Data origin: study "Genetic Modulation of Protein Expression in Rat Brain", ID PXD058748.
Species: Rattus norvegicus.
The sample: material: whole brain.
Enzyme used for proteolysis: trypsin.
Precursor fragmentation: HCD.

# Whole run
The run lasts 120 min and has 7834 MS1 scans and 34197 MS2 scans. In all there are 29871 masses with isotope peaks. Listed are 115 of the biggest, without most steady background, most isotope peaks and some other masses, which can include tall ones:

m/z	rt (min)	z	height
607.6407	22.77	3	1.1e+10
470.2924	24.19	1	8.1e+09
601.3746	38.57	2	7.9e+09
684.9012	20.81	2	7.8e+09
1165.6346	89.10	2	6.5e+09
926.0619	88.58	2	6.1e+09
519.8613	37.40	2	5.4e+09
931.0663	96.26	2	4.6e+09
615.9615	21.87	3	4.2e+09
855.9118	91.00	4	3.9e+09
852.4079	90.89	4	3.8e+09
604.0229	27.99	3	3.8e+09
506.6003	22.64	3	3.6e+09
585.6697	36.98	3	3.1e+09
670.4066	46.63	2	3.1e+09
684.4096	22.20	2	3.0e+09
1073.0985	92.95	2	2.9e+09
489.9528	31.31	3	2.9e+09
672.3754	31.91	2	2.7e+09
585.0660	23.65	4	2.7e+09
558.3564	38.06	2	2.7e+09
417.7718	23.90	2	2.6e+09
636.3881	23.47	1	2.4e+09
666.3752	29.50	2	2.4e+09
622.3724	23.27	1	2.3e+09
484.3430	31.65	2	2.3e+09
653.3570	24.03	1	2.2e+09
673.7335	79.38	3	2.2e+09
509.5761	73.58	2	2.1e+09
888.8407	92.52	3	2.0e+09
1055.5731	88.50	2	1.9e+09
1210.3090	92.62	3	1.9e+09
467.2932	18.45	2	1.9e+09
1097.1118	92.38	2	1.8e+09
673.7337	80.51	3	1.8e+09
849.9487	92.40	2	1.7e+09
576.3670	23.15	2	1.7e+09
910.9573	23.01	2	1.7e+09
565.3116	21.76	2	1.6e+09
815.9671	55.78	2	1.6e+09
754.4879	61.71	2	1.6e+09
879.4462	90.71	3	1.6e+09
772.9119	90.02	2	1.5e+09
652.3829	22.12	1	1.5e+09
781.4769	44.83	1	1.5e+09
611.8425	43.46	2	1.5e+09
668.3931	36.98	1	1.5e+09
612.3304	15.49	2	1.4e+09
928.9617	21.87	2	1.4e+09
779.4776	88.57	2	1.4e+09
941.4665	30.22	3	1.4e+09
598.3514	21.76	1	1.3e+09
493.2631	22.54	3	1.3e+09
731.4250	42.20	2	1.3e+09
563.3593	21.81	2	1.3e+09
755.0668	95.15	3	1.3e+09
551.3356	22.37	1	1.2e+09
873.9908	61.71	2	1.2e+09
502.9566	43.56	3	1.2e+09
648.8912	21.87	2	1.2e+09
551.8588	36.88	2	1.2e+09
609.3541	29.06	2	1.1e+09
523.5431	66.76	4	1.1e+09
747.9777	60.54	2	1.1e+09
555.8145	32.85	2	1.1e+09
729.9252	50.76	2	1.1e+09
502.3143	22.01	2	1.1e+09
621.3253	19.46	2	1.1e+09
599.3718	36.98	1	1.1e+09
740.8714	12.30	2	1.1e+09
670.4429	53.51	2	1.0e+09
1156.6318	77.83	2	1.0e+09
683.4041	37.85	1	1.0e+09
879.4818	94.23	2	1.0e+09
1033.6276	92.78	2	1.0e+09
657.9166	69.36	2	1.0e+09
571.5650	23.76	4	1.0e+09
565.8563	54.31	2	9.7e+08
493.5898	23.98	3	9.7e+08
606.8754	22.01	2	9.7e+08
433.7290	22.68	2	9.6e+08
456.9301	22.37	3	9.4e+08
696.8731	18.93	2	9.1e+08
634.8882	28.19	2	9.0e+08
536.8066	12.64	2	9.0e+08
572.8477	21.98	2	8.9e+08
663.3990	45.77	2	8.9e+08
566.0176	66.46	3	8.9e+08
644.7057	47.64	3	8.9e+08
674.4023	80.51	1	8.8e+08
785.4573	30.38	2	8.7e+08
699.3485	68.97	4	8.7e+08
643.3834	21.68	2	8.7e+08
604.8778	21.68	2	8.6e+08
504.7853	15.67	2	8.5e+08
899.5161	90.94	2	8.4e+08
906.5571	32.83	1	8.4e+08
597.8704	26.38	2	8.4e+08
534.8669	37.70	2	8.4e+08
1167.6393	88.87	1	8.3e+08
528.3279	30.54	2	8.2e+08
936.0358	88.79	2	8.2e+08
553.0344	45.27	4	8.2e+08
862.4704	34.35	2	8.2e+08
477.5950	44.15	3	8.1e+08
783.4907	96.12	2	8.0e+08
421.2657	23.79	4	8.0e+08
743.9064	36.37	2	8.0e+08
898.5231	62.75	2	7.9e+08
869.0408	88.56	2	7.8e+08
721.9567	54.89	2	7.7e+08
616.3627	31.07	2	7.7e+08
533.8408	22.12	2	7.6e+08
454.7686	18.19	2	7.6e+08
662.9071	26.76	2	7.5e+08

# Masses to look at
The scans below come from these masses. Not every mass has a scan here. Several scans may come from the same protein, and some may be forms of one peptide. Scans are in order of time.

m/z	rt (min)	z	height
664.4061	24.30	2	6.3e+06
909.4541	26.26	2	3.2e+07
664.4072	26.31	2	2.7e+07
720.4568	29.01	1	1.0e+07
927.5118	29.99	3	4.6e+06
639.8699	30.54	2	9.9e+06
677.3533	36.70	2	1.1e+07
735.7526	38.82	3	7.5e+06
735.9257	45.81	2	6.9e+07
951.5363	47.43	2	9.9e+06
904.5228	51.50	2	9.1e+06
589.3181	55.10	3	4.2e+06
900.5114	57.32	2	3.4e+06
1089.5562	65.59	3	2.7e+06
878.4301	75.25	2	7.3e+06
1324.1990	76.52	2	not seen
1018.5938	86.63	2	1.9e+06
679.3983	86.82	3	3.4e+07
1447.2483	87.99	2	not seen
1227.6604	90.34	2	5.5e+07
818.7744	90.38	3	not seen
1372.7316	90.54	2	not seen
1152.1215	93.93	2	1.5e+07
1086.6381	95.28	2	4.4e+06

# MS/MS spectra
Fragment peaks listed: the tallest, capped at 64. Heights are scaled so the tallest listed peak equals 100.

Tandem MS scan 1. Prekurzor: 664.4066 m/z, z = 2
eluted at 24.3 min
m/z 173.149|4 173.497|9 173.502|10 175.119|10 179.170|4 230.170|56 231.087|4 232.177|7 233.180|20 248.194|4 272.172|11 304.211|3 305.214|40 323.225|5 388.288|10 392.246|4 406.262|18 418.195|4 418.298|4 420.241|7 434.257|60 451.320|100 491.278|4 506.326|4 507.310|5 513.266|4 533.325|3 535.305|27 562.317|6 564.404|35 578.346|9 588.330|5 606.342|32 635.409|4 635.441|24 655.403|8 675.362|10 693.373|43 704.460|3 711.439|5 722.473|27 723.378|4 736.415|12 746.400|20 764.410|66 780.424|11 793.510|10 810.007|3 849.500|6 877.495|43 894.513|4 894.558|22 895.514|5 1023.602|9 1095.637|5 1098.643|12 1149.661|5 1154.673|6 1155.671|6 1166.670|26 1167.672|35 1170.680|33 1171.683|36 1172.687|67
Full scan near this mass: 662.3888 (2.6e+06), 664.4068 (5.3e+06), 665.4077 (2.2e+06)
Ion assignments:
305.214 → intact tag
406.262 → a1
434.257 → b1
451.320 → y1
507.310 → a2
535.305 → b2
564.404 → y2
578.346 → a3
588.330 → b3-H2O
606.342 → b3
635.441 → y3
655.403 → prec-H2O 2+
675.362 → b4-H2O
693.373 → b4
704.460 → y4-H2O
722.473 → y4
736.415 → a5
746.400 → b5-H2O
764.410 → b5
793.510 → y5
849.500 → a6
877.495 → b6
894.558 → y6
Best match: [TMTpro]-ETASAIK[TMTpro] - 0.99

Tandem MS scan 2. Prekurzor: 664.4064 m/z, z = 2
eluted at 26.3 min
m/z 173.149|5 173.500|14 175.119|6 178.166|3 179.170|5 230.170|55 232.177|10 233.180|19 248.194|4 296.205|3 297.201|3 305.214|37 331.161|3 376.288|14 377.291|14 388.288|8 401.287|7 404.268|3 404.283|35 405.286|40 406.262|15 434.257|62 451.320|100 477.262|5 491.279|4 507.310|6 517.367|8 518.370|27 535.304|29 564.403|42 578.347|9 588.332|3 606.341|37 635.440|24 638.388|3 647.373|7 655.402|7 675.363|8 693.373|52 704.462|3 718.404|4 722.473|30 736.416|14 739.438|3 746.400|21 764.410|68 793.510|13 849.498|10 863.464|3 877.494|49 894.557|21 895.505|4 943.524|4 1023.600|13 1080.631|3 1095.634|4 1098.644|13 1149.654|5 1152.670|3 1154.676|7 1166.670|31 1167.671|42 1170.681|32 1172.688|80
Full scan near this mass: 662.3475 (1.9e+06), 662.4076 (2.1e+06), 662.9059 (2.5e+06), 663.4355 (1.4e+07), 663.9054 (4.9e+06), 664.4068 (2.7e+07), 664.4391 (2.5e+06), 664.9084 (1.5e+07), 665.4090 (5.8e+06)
The same precursor as scan 1, but 2 min later. The peaks in common include that scan's b5, b6, y1, y2, y3, y4, y5 and y6.
Ion assignments:
305.214 → intact tag
331.161 → int(TASA)
406.262 → a1
434.257 → b1
451.320 → y1
507.310 → a2
535.304 → b2
564.403 → y2
578.347 → a3
588.332 → b3-H2O
606.341 → b3
635.440 → y3
655.402 → prec-H2O 2+
675.363 → b4-H2O
693.373 → b4
704.462 → y4-H2O
722.473 → y4
736.416 → a5
746.400 → b5-H2O
764.410 → b5
793.510 → y5
849.498 → a6
877.494 → b6
894.557 → y6
Best match: [TMTpro]-ETASAIK[TMTpro] - 0.99

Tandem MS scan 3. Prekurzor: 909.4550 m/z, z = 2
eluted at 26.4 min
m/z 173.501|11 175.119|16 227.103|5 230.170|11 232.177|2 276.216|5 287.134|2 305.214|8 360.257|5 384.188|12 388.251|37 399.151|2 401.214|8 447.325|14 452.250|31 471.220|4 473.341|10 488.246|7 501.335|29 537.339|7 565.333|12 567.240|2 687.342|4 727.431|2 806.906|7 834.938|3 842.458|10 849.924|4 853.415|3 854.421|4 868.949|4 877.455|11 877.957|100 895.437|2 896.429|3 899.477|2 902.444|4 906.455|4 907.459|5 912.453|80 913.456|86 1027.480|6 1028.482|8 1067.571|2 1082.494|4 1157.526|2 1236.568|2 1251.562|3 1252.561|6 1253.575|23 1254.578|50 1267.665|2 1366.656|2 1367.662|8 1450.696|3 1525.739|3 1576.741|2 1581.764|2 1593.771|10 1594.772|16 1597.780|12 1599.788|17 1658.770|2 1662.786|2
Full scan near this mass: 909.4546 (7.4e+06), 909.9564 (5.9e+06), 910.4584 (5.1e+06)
Ion assignments:
175.119 → y1
287.134 → y2-NH3
305.214 → intact tag
384.188 → y3-NH3
399.151 → int(PEDG)
401.214 → y3
452.250 → b1
471.220 → y4-NH3
488.246 → y4
501.335 → b2-CH4SO
537.339 → a2
565.333 → b2
567.240 → int(PEDGPA)
687.342 → y6
727.431 → b4-CH4SO
842.458 → b5-CH4SO
877.455 → prec-CH4SO 2+
899.477 → b6-CH4SO
906.455 → b5
912.453 → y9
913.456 → y9 iso1
1027.480 → y10
1028.482 → y10 iso1
1067.571 → b8-CH4SO
1253.575 → y12
1366.656 → y13
Best match: [TMTpro]-M[Oxidation]IPEDGPAAQSPER - 0.99

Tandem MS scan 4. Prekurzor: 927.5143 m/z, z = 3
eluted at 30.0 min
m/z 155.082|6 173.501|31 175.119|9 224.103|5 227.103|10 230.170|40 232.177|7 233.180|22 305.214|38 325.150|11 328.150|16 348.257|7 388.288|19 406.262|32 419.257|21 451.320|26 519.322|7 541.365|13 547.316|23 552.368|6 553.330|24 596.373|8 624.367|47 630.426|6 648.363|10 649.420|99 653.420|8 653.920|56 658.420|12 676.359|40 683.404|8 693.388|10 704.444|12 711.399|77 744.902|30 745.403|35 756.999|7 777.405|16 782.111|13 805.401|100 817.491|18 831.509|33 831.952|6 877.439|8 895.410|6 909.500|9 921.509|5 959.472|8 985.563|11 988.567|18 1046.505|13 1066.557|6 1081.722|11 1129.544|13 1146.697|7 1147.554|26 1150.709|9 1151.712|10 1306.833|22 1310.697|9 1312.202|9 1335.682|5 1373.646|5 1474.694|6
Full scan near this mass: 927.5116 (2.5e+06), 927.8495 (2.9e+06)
Ion assignments:
155.082 → int(PG)
227.103 → int(EP)
305.214 → intact tag
328.150 → int(TPE)
419.257 → b1
451.320 → y1
519.322 → a2
541.365 → y4 2+
547.316 → b2
552.368 → y2
648.363 → a3
649.420 → y3
653.920 → y6 2+
658.420 → int(PQK[TMTpro])
676.359 → b3
704.444 → y7 2+
777.405 → a4
805.401 → b4
817.491 → y9 2+
921.509 → prec-H2O 3+
959.472 → b6
985.563 → int(PETPQK[TMTpro])
988.567 → y13 2+
1046.505 → b7
1066.557 → b14 2+
1081.722 → y4
1129.544 → b8-H2O
1147.554 → b8
1306.833 → y6
1373.646 → b10
1474.694 → b11
Best match: [TMTpro]-NQEEPGSTPETPQK[TMTpro]PTK[TMTpro] - 0.99

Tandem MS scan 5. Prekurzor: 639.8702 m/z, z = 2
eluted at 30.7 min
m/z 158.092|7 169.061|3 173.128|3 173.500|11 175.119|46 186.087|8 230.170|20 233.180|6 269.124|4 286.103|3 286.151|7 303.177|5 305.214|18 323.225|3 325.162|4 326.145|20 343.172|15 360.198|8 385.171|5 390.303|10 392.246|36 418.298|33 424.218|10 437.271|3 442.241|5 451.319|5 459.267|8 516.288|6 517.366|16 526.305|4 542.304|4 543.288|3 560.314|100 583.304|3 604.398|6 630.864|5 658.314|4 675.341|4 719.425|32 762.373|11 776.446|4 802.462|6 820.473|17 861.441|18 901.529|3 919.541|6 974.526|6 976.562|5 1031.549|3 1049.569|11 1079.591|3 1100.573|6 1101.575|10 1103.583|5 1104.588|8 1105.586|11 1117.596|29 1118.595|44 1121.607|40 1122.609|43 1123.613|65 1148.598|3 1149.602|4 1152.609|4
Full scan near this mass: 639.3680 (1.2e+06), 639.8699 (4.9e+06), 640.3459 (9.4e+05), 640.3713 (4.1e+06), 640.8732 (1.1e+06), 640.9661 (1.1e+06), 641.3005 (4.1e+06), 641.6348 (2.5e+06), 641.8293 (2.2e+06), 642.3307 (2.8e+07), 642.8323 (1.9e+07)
Ion assignments:
158.092 → y1-NH3
175.119 → y1
186.087 → int(GQ)
286.151 → y2-NH3
303.177 → y2
305.214 → intact tag
343.172 → y3-NH3
360.198 → y3
390.303 → a1
418.298 → b1
442.241 → y4-NH3
459.267 → y4
517.366 → b2
542.304 → y5-H2O
543.288 → y5-NH3
560.314 → y5
604.398 → b3
630.864 → prec-H2O 2+
658.314 → y6-NH3
675.341 → y6
719.425 → b4
762.373 → y7
802.462 → b5-H2O
820.473 → b5
861.441 → y8
901.529 → b6-H2O
919.541 → b6
976.562 → b7
Best match: [TMTpro]-LVSDTVGQR - 0.99

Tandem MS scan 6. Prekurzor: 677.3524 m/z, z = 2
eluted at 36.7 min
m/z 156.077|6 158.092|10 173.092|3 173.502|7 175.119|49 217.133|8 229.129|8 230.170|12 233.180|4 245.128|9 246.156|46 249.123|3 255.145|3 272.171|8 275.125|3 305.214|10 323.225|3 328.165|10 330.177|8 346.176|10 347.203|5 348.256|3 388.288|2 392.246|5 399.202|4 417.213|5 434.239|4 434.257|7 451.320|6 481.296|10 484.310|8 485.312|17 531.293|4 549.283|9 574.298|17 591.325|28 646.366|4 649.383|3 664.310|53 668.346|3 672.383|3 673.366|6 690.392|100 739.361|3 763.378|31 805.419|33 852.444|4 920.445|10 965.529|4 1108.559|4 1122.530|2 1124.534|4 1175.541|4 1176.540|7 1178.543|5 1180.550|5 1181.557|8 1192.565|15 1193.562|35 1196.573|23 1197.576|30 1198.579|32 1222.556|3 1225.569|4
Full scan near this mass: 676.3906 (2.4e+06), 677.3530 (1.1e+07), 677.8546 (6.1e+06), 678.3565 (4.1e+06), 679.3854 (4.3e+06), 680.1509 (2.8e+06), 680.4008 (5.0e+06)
Ion assignments:
158.092 → y1-NH3
173.092 → int(TA)
175.119 → y1
217.133 → int(PF-CO)
229.129 → y2-NH3
245.128 → int(PF)
246.156 → y2
249.123 → int(FT)
305.214 → intact tag
328.165 → int(PFT-H2O)
330.177 → y3-NH3
346.176 → int(PFT)
347.203 → y3
417.213 → int(PFTA)
434.257 → b1
549.283 → b2
574.298 → y5-NH3
591.325 → y5
664.310 → b3
668.346 → prec-H2O 2+
672.383 → y6-H2O
673.366 → y6-NH3
690.392 → y6
763.378 → b4
805.419 → y7
920.445 → y8
Best match: [TMTpro]-EDDVPFTAR - 0.99

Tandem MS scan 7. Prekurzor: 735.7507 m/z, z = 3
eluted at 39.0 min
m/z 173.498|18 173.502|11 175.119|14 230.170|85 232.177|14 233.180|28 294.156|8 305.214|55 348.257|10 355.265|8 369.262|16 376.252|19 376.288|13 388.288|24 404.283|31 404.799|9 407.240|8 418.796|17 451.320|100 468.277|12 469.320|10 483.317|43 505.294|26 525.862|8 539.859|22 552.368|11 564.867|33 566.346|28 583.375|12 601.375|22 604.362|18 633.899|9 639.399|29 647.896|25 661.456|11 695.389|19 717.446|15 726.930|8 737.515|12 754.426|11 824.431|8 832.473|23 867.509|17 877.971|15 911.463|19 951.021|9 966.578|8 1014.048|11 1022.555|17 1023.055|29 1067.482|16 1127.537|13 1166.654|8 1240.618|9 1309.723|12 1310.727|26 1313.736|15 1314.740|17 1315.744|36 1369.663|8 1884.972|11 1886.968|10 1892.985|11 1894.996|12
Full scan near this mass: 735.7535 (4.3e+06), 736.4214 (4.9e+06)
Ion assignments:
305.214 → intact tag
369.262 → b1 2+
418.796 → b2 2+
451.320 → y1
483.317 → b3 2+
539.859 → b4 2+
566.346 → y2
583.375 → b5 2+
647.896 → b6 2+
695.389 → y3
737.515 → b1
824.431 → y4
877.971 → b10 2+
911.463 → y5
1127.537 → y7
1240.618 → y8
1369.663 → y9
Best match: [TMTpro]-K[TMTpro]VELSESEEDK[TMTpro] - 0.99

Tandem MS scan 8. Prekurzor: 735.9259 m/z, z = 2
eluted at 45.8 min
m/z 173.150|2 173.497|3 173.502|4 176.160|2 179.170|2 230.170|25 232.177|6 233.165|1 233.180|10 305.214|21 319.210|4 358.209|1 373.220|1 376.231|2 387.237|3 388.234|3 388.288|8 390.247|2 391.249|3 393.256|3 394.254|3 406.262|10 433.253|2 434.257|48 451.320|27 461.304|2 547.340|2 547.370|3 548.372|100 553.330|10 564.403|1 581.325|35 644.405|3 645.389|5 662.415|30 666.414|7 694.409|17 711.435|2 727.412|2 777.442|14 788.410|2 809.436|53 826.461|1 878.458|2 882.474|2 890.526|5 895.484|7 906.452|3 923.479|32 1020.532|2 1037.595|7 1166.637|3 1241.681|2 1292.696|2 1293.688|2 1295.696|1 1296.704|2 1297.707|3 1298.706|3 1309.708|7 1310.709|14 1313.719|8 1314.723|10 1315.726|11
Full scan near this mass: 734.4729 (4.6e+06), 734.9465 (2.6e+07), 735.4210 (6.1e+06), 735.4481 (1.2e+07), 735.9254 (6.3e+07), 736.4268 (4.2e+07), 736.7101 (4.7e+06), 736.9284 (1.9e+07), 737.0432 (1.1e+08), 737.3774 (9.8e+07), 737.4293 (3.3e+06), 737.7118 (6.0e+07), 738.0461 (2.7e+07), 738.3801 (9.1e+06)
Ion assignments:
305.214 → intact tag
406.262 → a1
434.257 → b1
451.320 → y1
548.372 → y2
553.330 → a2
581.325 → b2
644.405 → y3-H2O
645.389 → y3-NH3
662.415 → y3
666.414 → a3
694.409 → b3
727.412 → prec-NH3 2+
777.442 → y4
809.436 → b4
890.526 → y5
895.484 → a5
906.452 → b5-NH3
923.479 → b5
1020.532 → b6
1037.595 → y6
Best match: [TMTpro]-EFIDNPK[TMTpro] - 0.99

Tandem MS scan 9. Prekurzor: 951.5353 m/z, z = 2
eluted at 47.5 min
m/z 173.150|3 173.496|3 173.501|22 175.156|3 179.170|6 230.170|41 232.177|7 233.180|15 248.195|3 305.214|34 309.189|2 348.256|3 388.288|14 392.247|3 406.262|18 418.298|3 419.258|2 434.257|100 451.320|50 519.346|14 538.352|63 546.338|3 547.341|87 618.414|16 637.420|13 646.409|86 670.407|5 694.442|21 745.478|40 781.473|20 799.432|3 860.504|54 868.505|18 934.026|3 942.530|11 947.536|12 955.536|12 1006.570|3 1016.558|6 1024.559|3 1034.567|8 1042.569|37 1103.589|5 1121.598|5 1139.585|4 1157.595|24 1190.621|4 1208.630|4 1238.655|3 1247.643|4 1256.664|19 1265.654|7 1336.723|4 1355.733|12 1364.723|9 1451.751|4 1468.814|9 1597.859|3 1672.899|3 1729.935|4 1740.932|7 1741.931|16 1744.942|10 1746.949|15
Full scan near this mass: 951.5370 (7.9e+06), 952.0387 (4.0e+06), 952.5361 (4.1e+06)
Ion assignments:
305.214 → intact tag
406.262 → a1
434.257 → b1
451.320 → y1
519.346 → a2
538.352 → y2
547.341 → b2
618.414 → a3
637.420 → y3
646.409 → b3
694.442 → y4
745.478 → b4
781.473 → y5
860.504 → b5
868.505 → y6
942.530 → prec-H2O 2+
947.536 → b6
955.536 → y7
1006.570 → a7
1016.558 → b7-H2O
1024.559 → y8-H2O
1034.567 → b7
1042.569 → y8
1103.589 → b8-H2O
1121.598 → b8
1139.585 → y9-H2O
1157.595 → y9
1190.621 → b9-H2O
1208.630 → b9
1238.655 → y10-H2O
1247.643 → b10-H2O
1256.664 → y10
1265.654 → b10
1336.723 → a11
1355.733 → y11
1364.723 → b11
1451.751 → b12
1468.814 → y12
Best match: [TMTpro]-ELVVDSSSSGVSK[TMTpro] - 0.99

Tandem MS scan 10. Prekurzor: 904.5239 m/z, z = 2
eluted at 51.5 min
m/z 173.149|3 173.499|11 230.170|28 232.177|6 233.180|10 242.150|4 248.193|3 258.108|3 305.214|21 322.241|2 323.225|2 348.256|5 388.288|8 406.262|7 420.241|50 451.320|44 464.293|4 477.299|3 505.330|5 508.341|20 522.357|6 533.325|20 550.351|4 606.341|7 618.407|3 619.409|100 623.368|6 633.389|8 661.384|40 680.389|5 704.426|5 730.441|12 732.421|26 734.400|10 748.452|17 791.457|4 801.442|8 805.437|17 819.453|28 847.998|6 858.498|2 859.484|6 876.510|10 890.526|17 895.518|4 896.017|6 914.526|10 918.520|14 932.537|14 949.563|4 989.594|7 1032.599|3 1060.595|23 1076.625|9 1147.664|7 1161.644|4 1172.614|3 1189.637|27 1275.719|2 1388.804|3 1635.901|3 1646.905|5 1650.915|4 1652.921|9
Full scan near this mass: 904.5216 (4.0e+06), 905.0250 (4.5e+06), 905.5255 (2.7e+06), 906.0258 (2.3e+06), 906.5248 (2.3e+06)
Ion assignments:
242.150 → int(LQ)
258.108 → int(QE)
305.214 → intact tag
420.241 → b1
451.320 → y1
505.330 → a2
522.357 → y2
533.325 → b2
619.409 → y3
633.389 → a3
661.384 → b3
704.426 → a4
730.441 → y4-H2O
732.421 → b4
748.452 → y4
791.457 → a5
801.442 → b5-H2O
819.453 → b5
858.498 → y5-H2O
859.484 → y5-NH3
876.510 → y5
895.518 → prec-H2O 2+
896.017 → prec-NH3 2+
914.526 → b6-H2O
932.537 → b6
989.594 → y6
1032.599 → a7
1060.595 → b7
1076.625 → y7
1147.664 → y8
1161.644 → a8
1172.614 → b8-NH3
1189.637 → b8
1275.719 → y9
1388.804 → y10
Best match: [TMTpro]-DLQASLQEPAK[TMTpro] - 0.99

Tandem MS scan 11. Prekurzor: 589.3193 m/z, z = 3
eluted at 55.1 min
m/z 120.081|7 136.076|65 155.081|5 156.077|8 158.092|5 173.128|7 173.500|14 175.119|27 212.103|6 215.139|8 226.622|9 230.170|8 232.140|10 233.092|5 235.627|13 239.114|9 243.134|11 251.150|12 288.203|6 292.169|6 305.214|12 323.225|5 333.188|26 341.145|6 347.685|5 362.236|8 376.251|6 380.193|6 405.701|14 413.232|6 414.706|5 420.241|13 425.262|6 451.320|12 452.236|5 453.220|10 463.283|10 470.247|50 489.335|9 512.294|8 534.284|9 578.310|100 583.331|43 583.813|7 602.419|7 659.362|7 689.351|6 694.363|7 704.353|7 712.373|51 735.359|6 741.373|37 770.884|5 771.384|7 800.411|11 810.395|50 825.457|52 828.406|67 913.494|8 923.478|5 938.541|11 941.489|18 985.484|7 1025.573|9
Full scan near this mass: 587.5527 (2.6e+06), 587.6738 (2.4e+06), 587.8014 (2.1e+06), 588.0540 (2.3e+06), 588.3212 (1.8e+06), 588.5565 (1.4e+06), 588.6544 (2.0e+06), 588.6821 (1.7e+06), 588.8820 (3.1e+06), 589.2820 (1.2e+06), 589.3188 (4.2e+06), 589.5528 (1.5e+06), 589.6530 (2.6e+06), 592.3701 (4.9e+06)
Ion assignments:
136.076 → Y immonium
158.092 → y1-NH3
175.119 → y1
215.139 → int(LE-CO)
226.622 → y4-H2O 2+
232.140 → y2
235.627 → y4 2+
239.114 → int(HT)
243.134 → int(LE)
251.150 → int(IH)
292.169 → y5 2+
305.214 → intact tag
333.188 → y3
347.685 → y6-H2O 2+
362.236 → b1
380.193 → int(EIH)
413.232 → y7 2+
452.236 → y4-H2O
453.220 → y4-NH3
463.283 → b2
470.247 → y4
578.310 → b3
583.331 → y5
694.363 → y6-H2O
712.373 → y6
741.373 → b4
800.411 → a5
810.395 → b5-H2O
825.457 → y7
828.406 → b5
913.494 → a6
923.478 → b6-H2O
938.541 → y8
941.489 → b6
1025.573 → y9
Best match: [TMTpro]-GTDYSILEIHTGR - 0.99

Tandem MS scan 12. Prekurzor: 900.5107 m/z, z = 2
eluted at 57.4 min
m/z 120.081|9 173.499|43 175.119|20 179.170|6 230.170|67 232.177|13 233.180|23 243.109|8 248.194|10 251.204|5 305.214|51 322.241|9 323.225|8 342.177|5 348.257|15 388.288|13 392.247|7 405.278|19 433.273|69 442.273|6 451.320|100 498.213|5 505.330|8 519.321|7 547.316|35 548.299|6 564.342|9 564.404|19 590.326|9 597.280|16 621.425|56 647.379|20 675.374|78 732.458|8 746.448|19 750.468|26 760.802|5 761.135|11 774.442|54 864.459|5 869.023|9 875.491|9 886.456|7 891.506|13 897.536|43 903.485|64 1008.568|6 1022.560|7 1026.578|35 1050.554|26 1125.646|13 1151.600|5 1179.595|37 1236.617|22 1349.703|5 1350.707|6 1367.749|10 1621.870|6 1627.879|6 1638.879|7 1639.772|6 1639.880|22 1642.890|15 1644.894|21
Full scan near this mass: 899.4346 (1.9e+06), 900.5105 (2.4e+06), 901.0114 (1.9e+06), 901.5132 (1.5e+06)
Ion assignments:
120.081 → F immonium
243.109 → int(NQ)
305.214 → intact tag
342.177 → int(NQV)
405.278 → a1
433.273 → b1
451.320 → y1
519.321 → a2
547.316 → b2
564.404 → y2
621.425 → y3
647.379 → a3
675.374 → b3
732.458 → y4-H2O
746.448 → a4
750.468 → y4
774.442 → b4
875.491 → a5
886.456 → b5-NH3
891.506 → prec-H2O 2+
897.536 → y5
903.485 → b5
1008.568 → y6-H2O
1022.560 → a6
1026.578 → y6
1050.554 → b6
1125.646 → y7
1151.600 → a7
1179.595 → b7
1236.617 → b8
1349.703 → b9
1350.707 → b9 iso1
1367.749 → y9
Best match: [TMTpro]-QNQVEFEGLK[TMTpro] - 0.99

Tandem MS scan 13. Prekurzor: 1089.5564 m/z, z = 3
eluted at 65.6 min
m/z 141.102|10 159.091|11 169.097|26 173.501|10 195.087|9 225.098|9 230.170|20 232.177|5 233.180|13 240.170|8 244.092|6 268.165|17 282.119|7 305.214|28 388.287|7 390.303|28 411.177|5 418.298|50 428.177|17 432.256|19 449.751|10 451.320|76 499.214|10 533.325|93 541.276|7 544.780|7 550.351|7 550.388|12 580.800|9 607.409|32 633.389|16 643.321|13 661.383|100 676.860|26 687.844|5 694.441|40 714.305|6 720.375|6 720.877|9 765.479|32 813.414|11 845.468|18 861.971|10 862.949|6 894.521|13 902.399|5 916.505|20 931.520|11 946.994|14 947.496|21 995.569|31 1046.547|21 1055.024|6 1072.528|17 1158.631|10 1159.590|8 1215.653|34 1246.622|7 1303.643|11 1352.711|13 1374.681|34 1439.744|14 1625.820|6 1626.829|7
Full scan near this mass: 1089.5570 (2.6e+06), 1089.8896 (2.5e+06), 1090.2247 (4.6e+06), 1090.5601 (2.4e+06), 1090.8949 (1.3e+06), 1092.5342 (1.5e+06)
Ion assignments:
141.102 → int(AP-CO)
159.091 → W immonium
169.097 → int(AP)
195.087 → int(HG)
225.098 → int(SH)
244.092 → int(DQ)
268.165 → int(PAV)
282.119 → int(SHG)
305.214 → intact tag
390.303 → a1
411.177 → int(WSH)
418.298 → b1
428.177 → int(DQPS)
451.320 → y1
499.214 → int(PSAGDA)
533.325 → b2
541.276 → int(PAVWS)
550.388 → y2
607.409 → y3
633.389 → a3
661.383 → b3
676.860 → y10 2+
694.441 → y4
720.375 → y11 2+
720.877 → y11 2+ iso1
765.479 → y5
813.414 → y12 2+
845.468 → b5
862.949 → y13 2+
894.521 → y6
916.505 → b6
946.994 → y15 2+
947.496 → y15 2+ iso1
995.569 → y7
1055.024 → b19 2+
1158.631 → y8
1159.590 → b9
1215.653 → y9
1246.622 → b10
1303.643 → b11
1352.711 → y10
1374.681 → b12
1439.744 → y11
1625.820 → y12
1626.829 → y12 iso1
Best match: [TMTpro]-IDQPSAGDASGAPAVWSHGYTEASGVK[TMTpro] - 0.99

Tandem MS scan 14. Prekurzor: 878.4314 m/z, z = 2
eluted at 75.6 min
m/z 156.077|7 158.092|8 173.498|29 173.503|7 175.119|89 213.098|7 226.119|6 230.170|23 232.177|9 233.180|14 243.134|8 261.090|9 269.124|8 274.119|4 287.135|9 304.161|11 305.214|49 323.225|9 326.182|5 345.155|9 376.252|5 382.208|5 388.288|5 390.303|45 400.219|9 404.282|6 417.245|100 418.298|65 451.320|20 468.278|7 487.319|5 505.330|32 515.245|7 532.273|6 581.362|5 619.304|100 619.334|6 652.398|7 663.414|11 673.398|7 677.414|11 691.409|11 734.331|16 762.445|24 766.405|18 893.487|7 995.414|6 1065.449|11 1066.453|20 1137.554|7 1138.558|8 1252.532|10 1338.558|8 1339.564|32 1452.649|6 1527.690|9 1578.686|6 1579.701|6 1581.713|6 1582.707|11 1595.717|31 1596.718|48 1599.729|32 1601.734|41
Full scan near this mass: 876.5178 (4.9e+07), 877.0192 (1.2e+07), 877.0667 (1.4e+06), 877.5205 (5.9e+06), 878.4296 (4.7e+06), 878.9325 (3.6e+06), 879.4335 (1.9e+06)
Ion assignments:
158.092 → y1-NH3
175.119 → y1
243.134 → int(LE)
261.090 → int(ME)
274.119 → int(SW)
287.135 → y2-NH3
304.161 → y2
305.214 → intact tag
345.155 → int(SWA)
390.303 → a1
400.219 → y3-NH3
417.245 → y3
418.298 → b1
487.319 → b2-H2O
505.330 → b2
515.245 → y4-NH3
532.273 → y4
619.304 → y5
663.414 → a3
673.398 → b3-H2O
691.409 → b3
734.331 → y6
762.445 → b4
893.487 → b5
1065.449 → y9
1137.554 → b7
1138.558 → b7 iso1
1338.558 → y11
Best match: [TMTpro]-ISWAMEDSDLER - 0.99

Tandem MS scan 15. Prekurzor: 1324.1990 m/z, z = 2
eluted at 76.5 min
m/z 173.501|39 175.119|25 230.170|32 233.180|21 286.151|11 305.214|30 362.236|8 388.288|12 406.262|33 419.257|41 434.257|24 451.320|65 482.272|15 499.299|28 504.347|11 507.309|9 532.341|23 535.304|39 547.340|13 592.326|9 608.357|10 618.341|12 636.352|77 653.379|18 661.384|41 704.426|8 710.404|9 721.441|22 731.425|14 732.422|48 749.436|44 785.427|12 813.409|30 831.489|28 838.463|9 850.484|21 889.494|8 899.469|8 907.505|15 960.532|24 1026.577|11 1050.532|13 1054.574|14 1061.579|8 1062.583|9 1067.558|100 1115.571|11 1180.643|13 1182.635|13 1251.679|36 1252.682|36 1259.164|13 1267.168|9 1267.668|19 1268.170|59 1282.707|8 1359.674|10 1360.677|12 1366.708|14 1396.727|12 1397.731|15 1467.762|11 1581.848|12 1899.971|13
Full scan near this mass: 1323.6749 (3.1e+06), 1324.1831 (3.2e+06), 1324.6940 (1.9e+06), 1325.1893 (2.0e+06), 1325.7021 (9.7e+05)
Ion assignments:
175.119 → y1
286.151 → y2-NH3
305.214 → intact tag
406.262 → b1
482.272 → y4-NH3
499.299 → y4
507.309 → a2
535.304 → b2
608.357 → a3
618.341 → b3-H2O
636.352 → b3
721.441 → a4
731.425 → b4-H2O
749.436 → b4
785.427 → y7
850.484 → b5
889.494 → b6-H2O
899.469 → y8
907.505 → b6
1026.577 → a7
1050.532 → y10-NH3
1054.574 → b7
1067.558 → y10
1180.643 → y11
1182.635 → b8
1251.679 → y12
1252.682 → y12 iso1
1366.708 → y13
1396.727 → b10
1397.731 → b10 iso1
1467.762 → b11
Best match: [TMTpro]-TETITGFQVDAIPANGQTPVQR - 0.99

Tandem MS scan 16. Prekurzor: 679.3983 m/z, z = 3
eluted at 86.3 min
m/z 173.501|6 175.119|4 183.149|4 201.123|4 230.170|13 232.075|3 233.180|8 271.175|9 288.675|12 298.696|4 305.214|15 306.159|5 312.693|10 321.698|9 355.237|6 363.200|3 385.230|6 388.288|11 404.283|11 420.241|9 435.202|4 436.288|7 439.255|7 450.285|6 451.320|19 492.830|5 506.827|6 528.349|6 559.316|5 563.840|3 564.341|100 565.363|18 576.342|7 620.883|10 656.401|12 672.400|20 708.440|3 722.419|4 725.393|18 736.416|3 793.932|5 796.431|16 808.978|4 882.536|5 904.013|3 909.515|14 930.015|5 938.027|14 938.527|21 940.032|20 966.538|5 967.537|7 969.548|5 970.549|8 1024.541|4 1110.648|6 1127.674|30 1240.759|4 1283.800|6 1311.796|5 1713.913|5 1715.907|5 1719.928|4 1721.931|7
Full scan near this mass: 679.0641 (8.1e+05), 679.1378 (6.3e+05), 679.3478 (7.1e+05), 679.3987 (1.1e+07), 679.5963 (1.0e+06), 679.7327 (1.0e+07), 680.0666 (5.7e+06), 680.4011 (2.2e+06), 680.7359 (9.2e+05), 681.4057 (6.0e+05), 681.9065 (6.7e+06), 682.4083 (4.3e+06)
Ion assignments:
232.075 → int(AC[Carbamidomethyl])
288.675 → b2 2+
305.214 → intact tag
363.200 → y3 2+
385.230 → b4-NH3 2+
420.241 → b1
439.255 → int(PLLD)
450.285 → b5 2+
451.320 → y1
506.827 → b6 2+
559.316 → b2-NH3
564.341 → b7 2+
565.363 → y2
576.342 → b2
620.883 → b8 2+
656.401 → b9 2+
672.400 → b3-NH3
722.419 → y10-NH3 2+
725.393 → y3
736.416 → b10 2+
796.431 → y4
808.978 → y11 2+
882.536 → b5-NH3
909.515 → y5
1024.541 → y6
1110.648 → b7-NH3
1127.674 → b7
1240.759 → b8
1283.800 → a9
1311.796 → b9
Best match: [TMTpro]-DRLPLLDIAC[Carbamidomethyl]NK[TMTpro] - 0.99

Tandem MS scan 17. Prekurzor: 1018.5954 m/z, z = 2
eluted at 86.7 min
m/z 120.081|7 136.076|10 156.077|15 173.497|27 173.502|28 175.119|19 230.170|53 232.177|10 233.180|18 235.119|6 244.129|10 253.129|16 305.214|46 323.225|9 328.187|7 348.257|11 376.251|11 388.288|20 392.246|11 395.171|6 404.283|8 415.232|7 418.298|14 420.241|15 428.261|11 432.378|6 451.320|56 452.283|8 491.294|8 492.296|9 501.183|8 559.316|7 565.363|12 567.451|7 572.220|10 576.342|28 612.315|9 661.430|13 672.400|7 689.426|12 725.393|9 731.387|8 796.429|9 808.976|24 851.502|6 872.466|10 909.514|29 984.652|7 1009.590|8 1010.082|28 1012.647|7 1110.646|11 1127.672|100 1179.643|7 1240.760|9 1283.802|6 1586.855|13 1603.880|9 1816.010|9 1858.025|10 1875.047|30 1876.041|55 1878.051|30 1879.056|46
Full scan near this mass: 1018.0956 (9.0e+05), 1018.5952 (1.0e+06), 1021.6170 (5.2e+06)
The same neutral mass as scan 16, in a different charge state and at about the same time. Shared peaks include that scan's b7, b8, y1, y2, y3, y4, y5 and y11 2+.
Ion assignments:
305.214 → intact tag
392.246 → a1
420.241 → b1
451.320 → y1
559.316 → b2-NH3
565.363 → y2
576.342 → b2
661.430 → a3
672.400 → b3-NH3
689.426 → b3
725.393 → y3
796.429 → y4
808.976 → y11 2+
909.514 → y5
984.652 → a6
1009.590 → prec-H2O 2+
1010.082 → prec-NH3 2+
1012.647 → b6
1110.646 → b7-NH3
1127.672 → b7
1240.760 → b8
Best match: [TMTpro]-DRLPLLDIAC[Carbamidomethyl]NK[TMTpro] - 0.99

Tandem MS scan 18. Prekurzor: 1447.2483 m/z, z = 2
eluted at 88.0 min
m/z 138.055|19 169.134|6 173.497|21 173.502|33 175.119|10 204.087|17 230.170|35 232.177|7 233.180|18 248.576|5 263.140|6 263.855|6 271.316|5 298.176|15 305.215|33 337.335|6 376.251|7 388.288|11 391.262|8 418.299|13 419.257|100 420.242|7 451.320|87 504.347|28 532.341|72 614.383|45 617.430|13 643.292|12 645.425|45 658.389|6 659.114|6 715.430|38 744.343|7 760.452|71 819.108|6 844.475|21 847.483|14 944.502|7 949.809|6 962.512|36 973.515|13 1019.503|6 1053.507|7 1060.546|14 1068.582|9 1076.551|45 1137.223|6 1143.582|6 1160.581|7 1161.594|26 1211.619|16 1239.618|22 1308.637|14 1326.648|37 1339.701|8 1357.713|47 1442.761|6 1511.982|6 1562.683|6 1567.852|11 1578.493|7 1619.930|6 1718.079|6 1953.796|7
Ion assignments:
298.176 → int(SPI)
305.215 → intact tag
391.262 → a1
419.257 → b1
451.320 → y1
504.347 → a2
532.341 → b2
614.383 → y2
617.430 → a3
643.292 → int(PVTSEE)
645.425 → b3
715.430 → y3
760.452 → b4
844.475 → y4
847.483 → b5
944.502 → b6-H2O
962.512 → b6
973.515 → y5
1060.546 → y6
1076.551 → b7
1143.582 → y7-H2O
1161.594 → y7
1211.619 → a8
1239.618 → b8
1308.637 → b9-H2O
1326.648 → b9
1339.701 → y9-H2O
1357.713 → y9
1567.852 → y11
Best match: [TMTpro]-NILDSDNYSPIPVTSEETYK[TMTpro] - 0.99

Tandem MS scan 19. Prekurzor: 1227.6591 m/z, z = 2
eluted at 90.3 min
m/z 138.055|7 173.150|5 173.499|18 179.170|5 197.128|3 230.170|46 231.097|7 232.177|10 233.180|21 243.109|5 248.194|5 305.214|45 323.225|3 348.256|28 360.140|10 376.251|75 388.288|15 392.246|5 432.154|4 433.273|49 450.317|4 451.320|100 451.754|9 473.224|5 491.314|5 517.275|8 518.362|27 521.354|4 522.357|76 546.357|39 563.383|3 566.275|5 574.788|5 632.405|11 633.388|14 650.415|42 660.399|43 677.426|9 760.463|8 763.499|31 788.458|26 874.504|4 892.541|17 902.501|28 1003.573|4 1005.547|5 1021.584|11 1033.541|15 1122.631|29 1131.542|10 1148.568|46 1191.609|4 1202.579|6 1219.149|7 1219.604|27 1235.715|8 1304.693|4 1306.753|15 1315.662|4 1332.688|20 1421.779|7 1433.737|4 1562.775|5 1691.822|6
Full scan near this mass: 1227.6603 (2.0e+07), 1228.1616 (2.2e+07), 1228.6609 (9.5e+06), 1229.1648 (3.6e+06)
Ion assignments:
231.097 → int(TE)
243.109 → int(NQ)
305.214 → intact tag
348.256 → a1
360.140 → int(TEE)
376.251 → b1
432.154 → int(NMDA)
433.273 → b2
451.320 → y1
473.224 → int(ITEE)
518.362 → a3
522.357 → y2
546.357 → b3
632.405 → y3-H2O
633.388 → y3-NH3
650.415 → y3
660.399 → b4
760.463 → a5
763.499 → y4
788.458 → b5
874.504 → a6
892.541 → y5
902.501 → b6
1003.573 → y6-H2O
1005.547 → a7
1021.584 → y6
1033.541 → b7
1122.631 → y7
1131.542 → b8-NH3
1148.568 → b8
1191.609 → a9
1202.579 → b9-NH3
1219.149 → prec-NH3 2+
1219.604 → b9
1235.715 → y8
1304.693 → a10
1306.753 → y9
1315.662 → b10-NH3
1332.688 → b10
1421.779 → y10
1433.737 → b11
1562.775 → b12
1691.822 → b13
Best match: [TMTpro]-AGLNQNMDAITEELQAK[TMTpro] - 0.99

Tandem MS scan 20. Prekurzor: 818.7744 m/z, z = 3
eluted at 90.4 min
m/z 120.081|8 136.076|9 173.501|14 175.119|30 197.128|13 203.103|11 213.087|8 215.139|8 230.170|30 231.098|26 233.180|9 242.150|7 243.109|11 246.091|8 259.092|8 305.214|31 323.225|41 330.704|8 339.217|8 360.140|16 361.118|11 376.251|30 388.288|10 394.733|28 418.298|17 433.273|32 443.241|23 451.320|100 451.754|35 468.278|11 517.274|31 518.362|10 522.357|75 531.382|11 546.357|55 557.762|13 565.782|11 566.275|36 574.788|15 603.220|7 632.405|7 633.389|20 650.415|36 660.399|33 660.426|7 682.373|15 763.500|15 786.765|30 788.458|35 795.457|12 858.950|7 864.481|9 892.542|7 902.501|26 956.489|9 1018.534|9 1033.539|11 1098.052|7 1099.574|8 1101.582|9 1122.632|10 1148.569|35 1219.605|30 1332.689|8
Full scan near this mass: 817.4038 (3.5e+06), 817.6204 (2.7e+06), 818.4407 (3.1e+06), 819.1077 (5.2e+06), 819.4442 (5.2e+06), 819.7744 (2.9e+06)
The same neutral mass as scan 19, at another charge and at about the same time. Recurring here: that scan's b9, b10, y1, y2, y3, y4, y5 and y7.
Ion assignments:
197.128 → int(IT-H2O)
203.103 → int(TE-CO)
213.087 → int(TE-H2O)
215.139 → int(IT)
231.098 → int(TE)
242.150 → int(LQ)
243.109 → int(NQ)
246.091 → int(NM)
259.092 → int(EE)
305.214 → intact tag
360.140 → int(TEE)
361.118 → int(NMD)
376.251 → b1
433.273 → b2
451.320 → y1
518.362 → a3
522.357 → y2
546.357 → b3
632.405 → y3-H2O
633.389 → y3-NH3
650.415 → y3
660.399 → b4
763.500 → y4
788.458 → b5
892.542 → y5
902.501 → b6
1033.539 → b7
1122.632 → y7
1148.569 → b8
1219.605 → b9
1332.689 → b10
Best match: [TMTpro]-AGLNQNMDAITEELQAK[TMTpro] - 0.99

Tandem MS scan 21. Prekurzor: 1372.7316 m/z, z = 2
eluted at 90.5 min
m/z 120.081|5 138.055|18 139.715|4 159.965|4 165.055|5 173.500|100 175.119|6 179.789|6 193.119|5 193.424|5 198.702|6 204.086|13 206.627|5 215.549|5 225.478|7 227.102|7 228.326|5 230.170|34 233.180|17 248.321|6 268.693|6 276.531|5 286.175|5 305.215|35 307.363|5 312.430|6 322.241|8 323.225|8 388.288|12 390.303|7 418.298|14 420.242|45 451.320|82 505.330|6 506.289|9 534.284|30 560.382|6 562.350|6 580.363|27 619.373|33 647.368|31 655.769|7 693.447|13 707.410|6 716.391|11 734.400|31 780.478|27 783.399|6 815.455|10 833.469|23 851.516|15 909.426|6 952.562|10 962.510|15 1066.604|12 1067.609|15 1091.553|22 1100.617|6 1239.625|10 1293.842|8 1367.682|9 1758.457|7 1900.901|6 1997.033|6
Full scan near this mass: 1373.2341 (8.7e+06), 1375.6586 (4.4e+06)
Ion assignments:
120.081 → F immonium
305.215 → intact tag
420.242 → b1
451.320 → y1
506.289 → a2
534.284 → b2
562.350 → y2-H2O
580.363 → y2
619.373 → a3
647.368 → b3
693.447 → y3
716.391 → b4-H2O
734.400 → b4
780.478 → y4
815.455 → b5-H2O
833.469 → b5
851.516 → y5
952.562 → y6
962.510 → b6
1066.604 → y7
1067.609 → y7 iso1
1091.553 → b7
Best match: [TMTpro]-DNISVEEFQAQINTASLEK[TMTpro] - 0.99

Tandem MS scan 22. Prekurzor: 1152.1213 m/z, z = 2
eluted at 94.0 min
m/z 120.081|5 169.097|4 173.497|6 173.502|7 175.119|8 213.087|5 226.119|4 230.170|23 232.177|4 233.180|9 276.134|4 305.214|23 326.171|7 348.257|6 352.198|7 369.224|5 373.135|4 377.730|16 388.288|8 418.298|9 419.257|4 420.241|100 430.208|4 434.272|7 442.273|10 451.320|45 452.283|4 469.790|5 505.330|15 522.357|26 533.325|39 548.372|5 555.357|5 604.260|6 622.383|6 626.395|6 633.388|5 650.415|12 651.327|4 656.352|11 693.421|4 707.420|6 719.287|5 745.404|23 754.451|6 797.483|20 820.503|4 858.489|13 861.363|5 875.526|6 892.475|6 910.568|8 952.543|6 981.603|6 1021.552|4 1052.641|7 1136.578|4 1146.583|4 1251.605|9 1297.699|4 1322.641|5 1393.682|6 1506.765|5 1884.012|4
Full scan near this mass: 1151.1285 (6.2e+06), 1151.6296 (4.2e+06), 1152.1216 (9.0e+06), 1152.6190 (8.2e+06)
Ion assignments:
120.081 → F immonium
213.087 → int(PD)
276.134 → int(FQ)
305.214 → intact tag
326.171 → int(IPD)
373.135 → int(DDAA)
420.241 → b1
451.320 → y1
505.330 → a2
522.357 → y2
533.325 → b2
604.260 → int(PDLYD)
633.388 → y3-NH3
650.415 → y3
719.287 → int(PDLYDD)
745.404 → b4
797.483 → y4
858.489 → b5
910.568 → y5
981.603 → y6
1021.552 → b6
1052.641 → y7
1136.578 → b7
1251.605 → b8
1322.641 → b9
1393.682 → b10
1506.765 → b11
1884.012 → y14
Best match: [TMTpro]-DIPDLYDDAAIFQAK[TMTpro] - 0.99
Another precursor seems to contribute: [TMTpro]-DGSSIQIAFEEIPQLPPR/2 at m/z 1151.12, with y1 175.119, y3 369.224, b4 651.327, y6 707.420, y7 820.503

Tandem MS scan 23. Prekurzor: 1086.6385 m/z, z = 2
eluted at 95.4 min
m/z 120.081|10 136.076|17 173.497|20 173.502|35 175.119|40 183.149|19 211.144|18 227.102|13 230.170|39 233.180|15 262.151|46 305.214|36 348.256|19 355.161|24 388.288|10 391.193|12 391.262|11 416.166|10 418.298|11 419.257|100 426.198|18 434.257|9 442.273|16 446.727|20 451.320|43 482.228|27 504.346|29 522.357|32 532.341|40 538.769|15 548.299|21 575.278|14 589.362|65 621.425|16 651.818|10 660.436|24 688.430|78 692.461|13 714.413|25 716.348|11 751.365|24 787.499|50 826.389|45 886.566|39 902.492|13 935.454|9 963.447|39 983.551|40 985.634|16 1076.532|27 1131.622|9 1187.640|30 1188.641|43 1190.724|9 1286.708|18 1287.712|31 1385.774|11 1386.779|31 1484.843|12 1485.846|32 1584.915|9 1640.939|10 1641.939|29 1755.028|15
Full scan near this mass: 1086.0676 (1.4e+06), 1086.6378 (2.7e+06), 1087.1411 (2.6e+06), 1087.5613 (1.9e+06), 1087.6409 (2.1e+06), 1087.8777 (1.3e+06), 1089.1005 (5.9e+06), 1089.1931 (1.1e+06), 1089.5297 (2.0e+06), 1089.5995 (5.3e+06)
Ion assignments:
120.081 → F immonium
175.119 → y1
183.149 → int(PI-CO)
211.144 → int(PI)
262.151 → y2
305.214 → intact tag
391.193 → y3
391.262 → a1
419.257 → b1
504.346 → a2
532.341 → b2
589.362 → b3
660.436 → a4
688.430 → b4
714.413 → y6
787.499 → b5
886.566 → b6
983.551 → y9
985.634 → b7
1187.640 → y11
1188.641 → y11 iso1
1286.708 → y12
1385.774 → y13
1484.843 → y14
1640.939 → y16
Best match: [TMTpro]-NIGVVVVGFPATPIIESR - 0.99

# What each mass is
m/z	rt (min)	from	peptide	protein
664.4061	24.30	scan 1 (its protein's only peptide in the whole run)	[TMTpro]-ETASAIK[TMTpro]	Hycc2 (rests on one peptide)
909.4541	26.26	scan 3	[TMTpro]-M[Oxidation]IPEDGPAAQSPER	Ogdhl
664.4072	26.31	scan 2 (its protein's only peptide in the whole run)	[TMTpro]-ETASAIK[TMTpro]	Hycc2 (rests on one peptide)
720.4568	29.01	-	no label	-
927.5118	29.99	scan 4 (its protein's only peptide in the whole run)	[TMTpro]-NQEEPGSTPETPQK[TMTpro]PTK[TMTpro]	Arhgap31 (rests on one peptide)
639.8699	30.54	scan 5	[TMTpro]-LVSDTVGQR	Macf1
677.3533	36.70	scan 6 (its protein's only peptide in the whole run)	[TMTpro]-EDDVPFTAR	Nprl3 (rests on one peptide)
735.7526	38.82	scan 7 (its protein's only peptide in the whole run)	[TMTpro]-K[TMTpro]VELSESEEDK[TMTpro]	Srrm1 (rests on one peptide)
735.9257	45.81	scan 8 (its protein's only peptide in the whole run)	[TMTpro]-EFIDNPK[TMTpro]	Bcs1l (rests on one peptide)
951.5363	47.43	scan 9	[TMTpro]-ELVVDSSSSGVSK[TMTpro]	Larp7
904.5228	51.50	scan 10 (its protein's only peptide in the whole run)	[TMTpro]-DLQASLQEPAK[TMTpro]	Ica1 (rests on one peptide)
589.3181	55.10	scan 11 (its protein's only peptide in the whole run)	[TMTpro]-GTDYSILEIHTGR	Fat1 (rests on one peptide)
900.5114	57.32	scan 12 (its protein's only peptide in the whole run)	[TMTpro]-QNQVEFEGLK[TMTpro]	Bicd2 (rests on one peptide)
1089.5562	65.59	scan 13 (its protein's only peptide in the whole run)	[TMTpro]-IDQPSAGDASGAPAVWSHGYTEASGVK[TMTpro]	Phlpp1 (rests on one peptide)
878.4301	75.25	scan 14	[TMTpro]-ISWAMEDSDLER	Phyhip
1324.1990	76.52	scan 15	[TMTpro]-TETITGFQVDAIPANGQTPVQR	Fn1
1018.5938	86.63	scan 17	[TMTpro]-DRLPLLDIAC[Carbamidomethyl]NK[TMTpro]	Phyhip
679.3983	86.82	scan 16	[TMTpro]-DRLPLLDIAC[Carbamidomethyl]NK[TMTpro]	Phyhip
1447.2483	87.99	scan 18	[TMTpro]-NILDSDNYSPIPVTSEETYK[TMTpro]	Exoc6b
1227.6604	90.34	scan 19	[TMTpro]-AGLNQNMDAITEELQAK[TMTpro]	Macf1
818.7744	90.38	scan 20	[TMTpro]-AGLNQNMDAITEELQAK[TMTpro]	Macf1
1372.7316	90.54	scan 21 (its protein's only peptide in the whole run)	[TMTpro]-DNISVEEFQAQINTASLEK[TMTpro]	Prex2 (rests on one peptide)
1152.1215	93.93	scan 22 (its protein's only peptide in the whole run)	[TMTpro]-DIPDLYDDAAIFQAK[TMTpro]	Sqle (rests on one peptide)
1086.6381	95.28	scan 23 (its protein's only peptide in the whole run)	[TMTpro]-NIGVVVVGFPATPIIESR	Sptlc2 (rests on one peptide)

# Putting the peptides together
- Scans 5, 19 and 20: 2 peptides of Microtubule-actin cross-linking factor 1 (Macf1, D3ZHV2). These scans cover residues 2923-2939 and 3696-3704 of its 5430 residues.
- Scans 14, 16 and 17: 2 peptides of Phytanoyl-CoA hydroxylase-interacting protein (Phyhip, Q568Z9). These scans cover residues 22-33 and 252-263 of its 330 residues.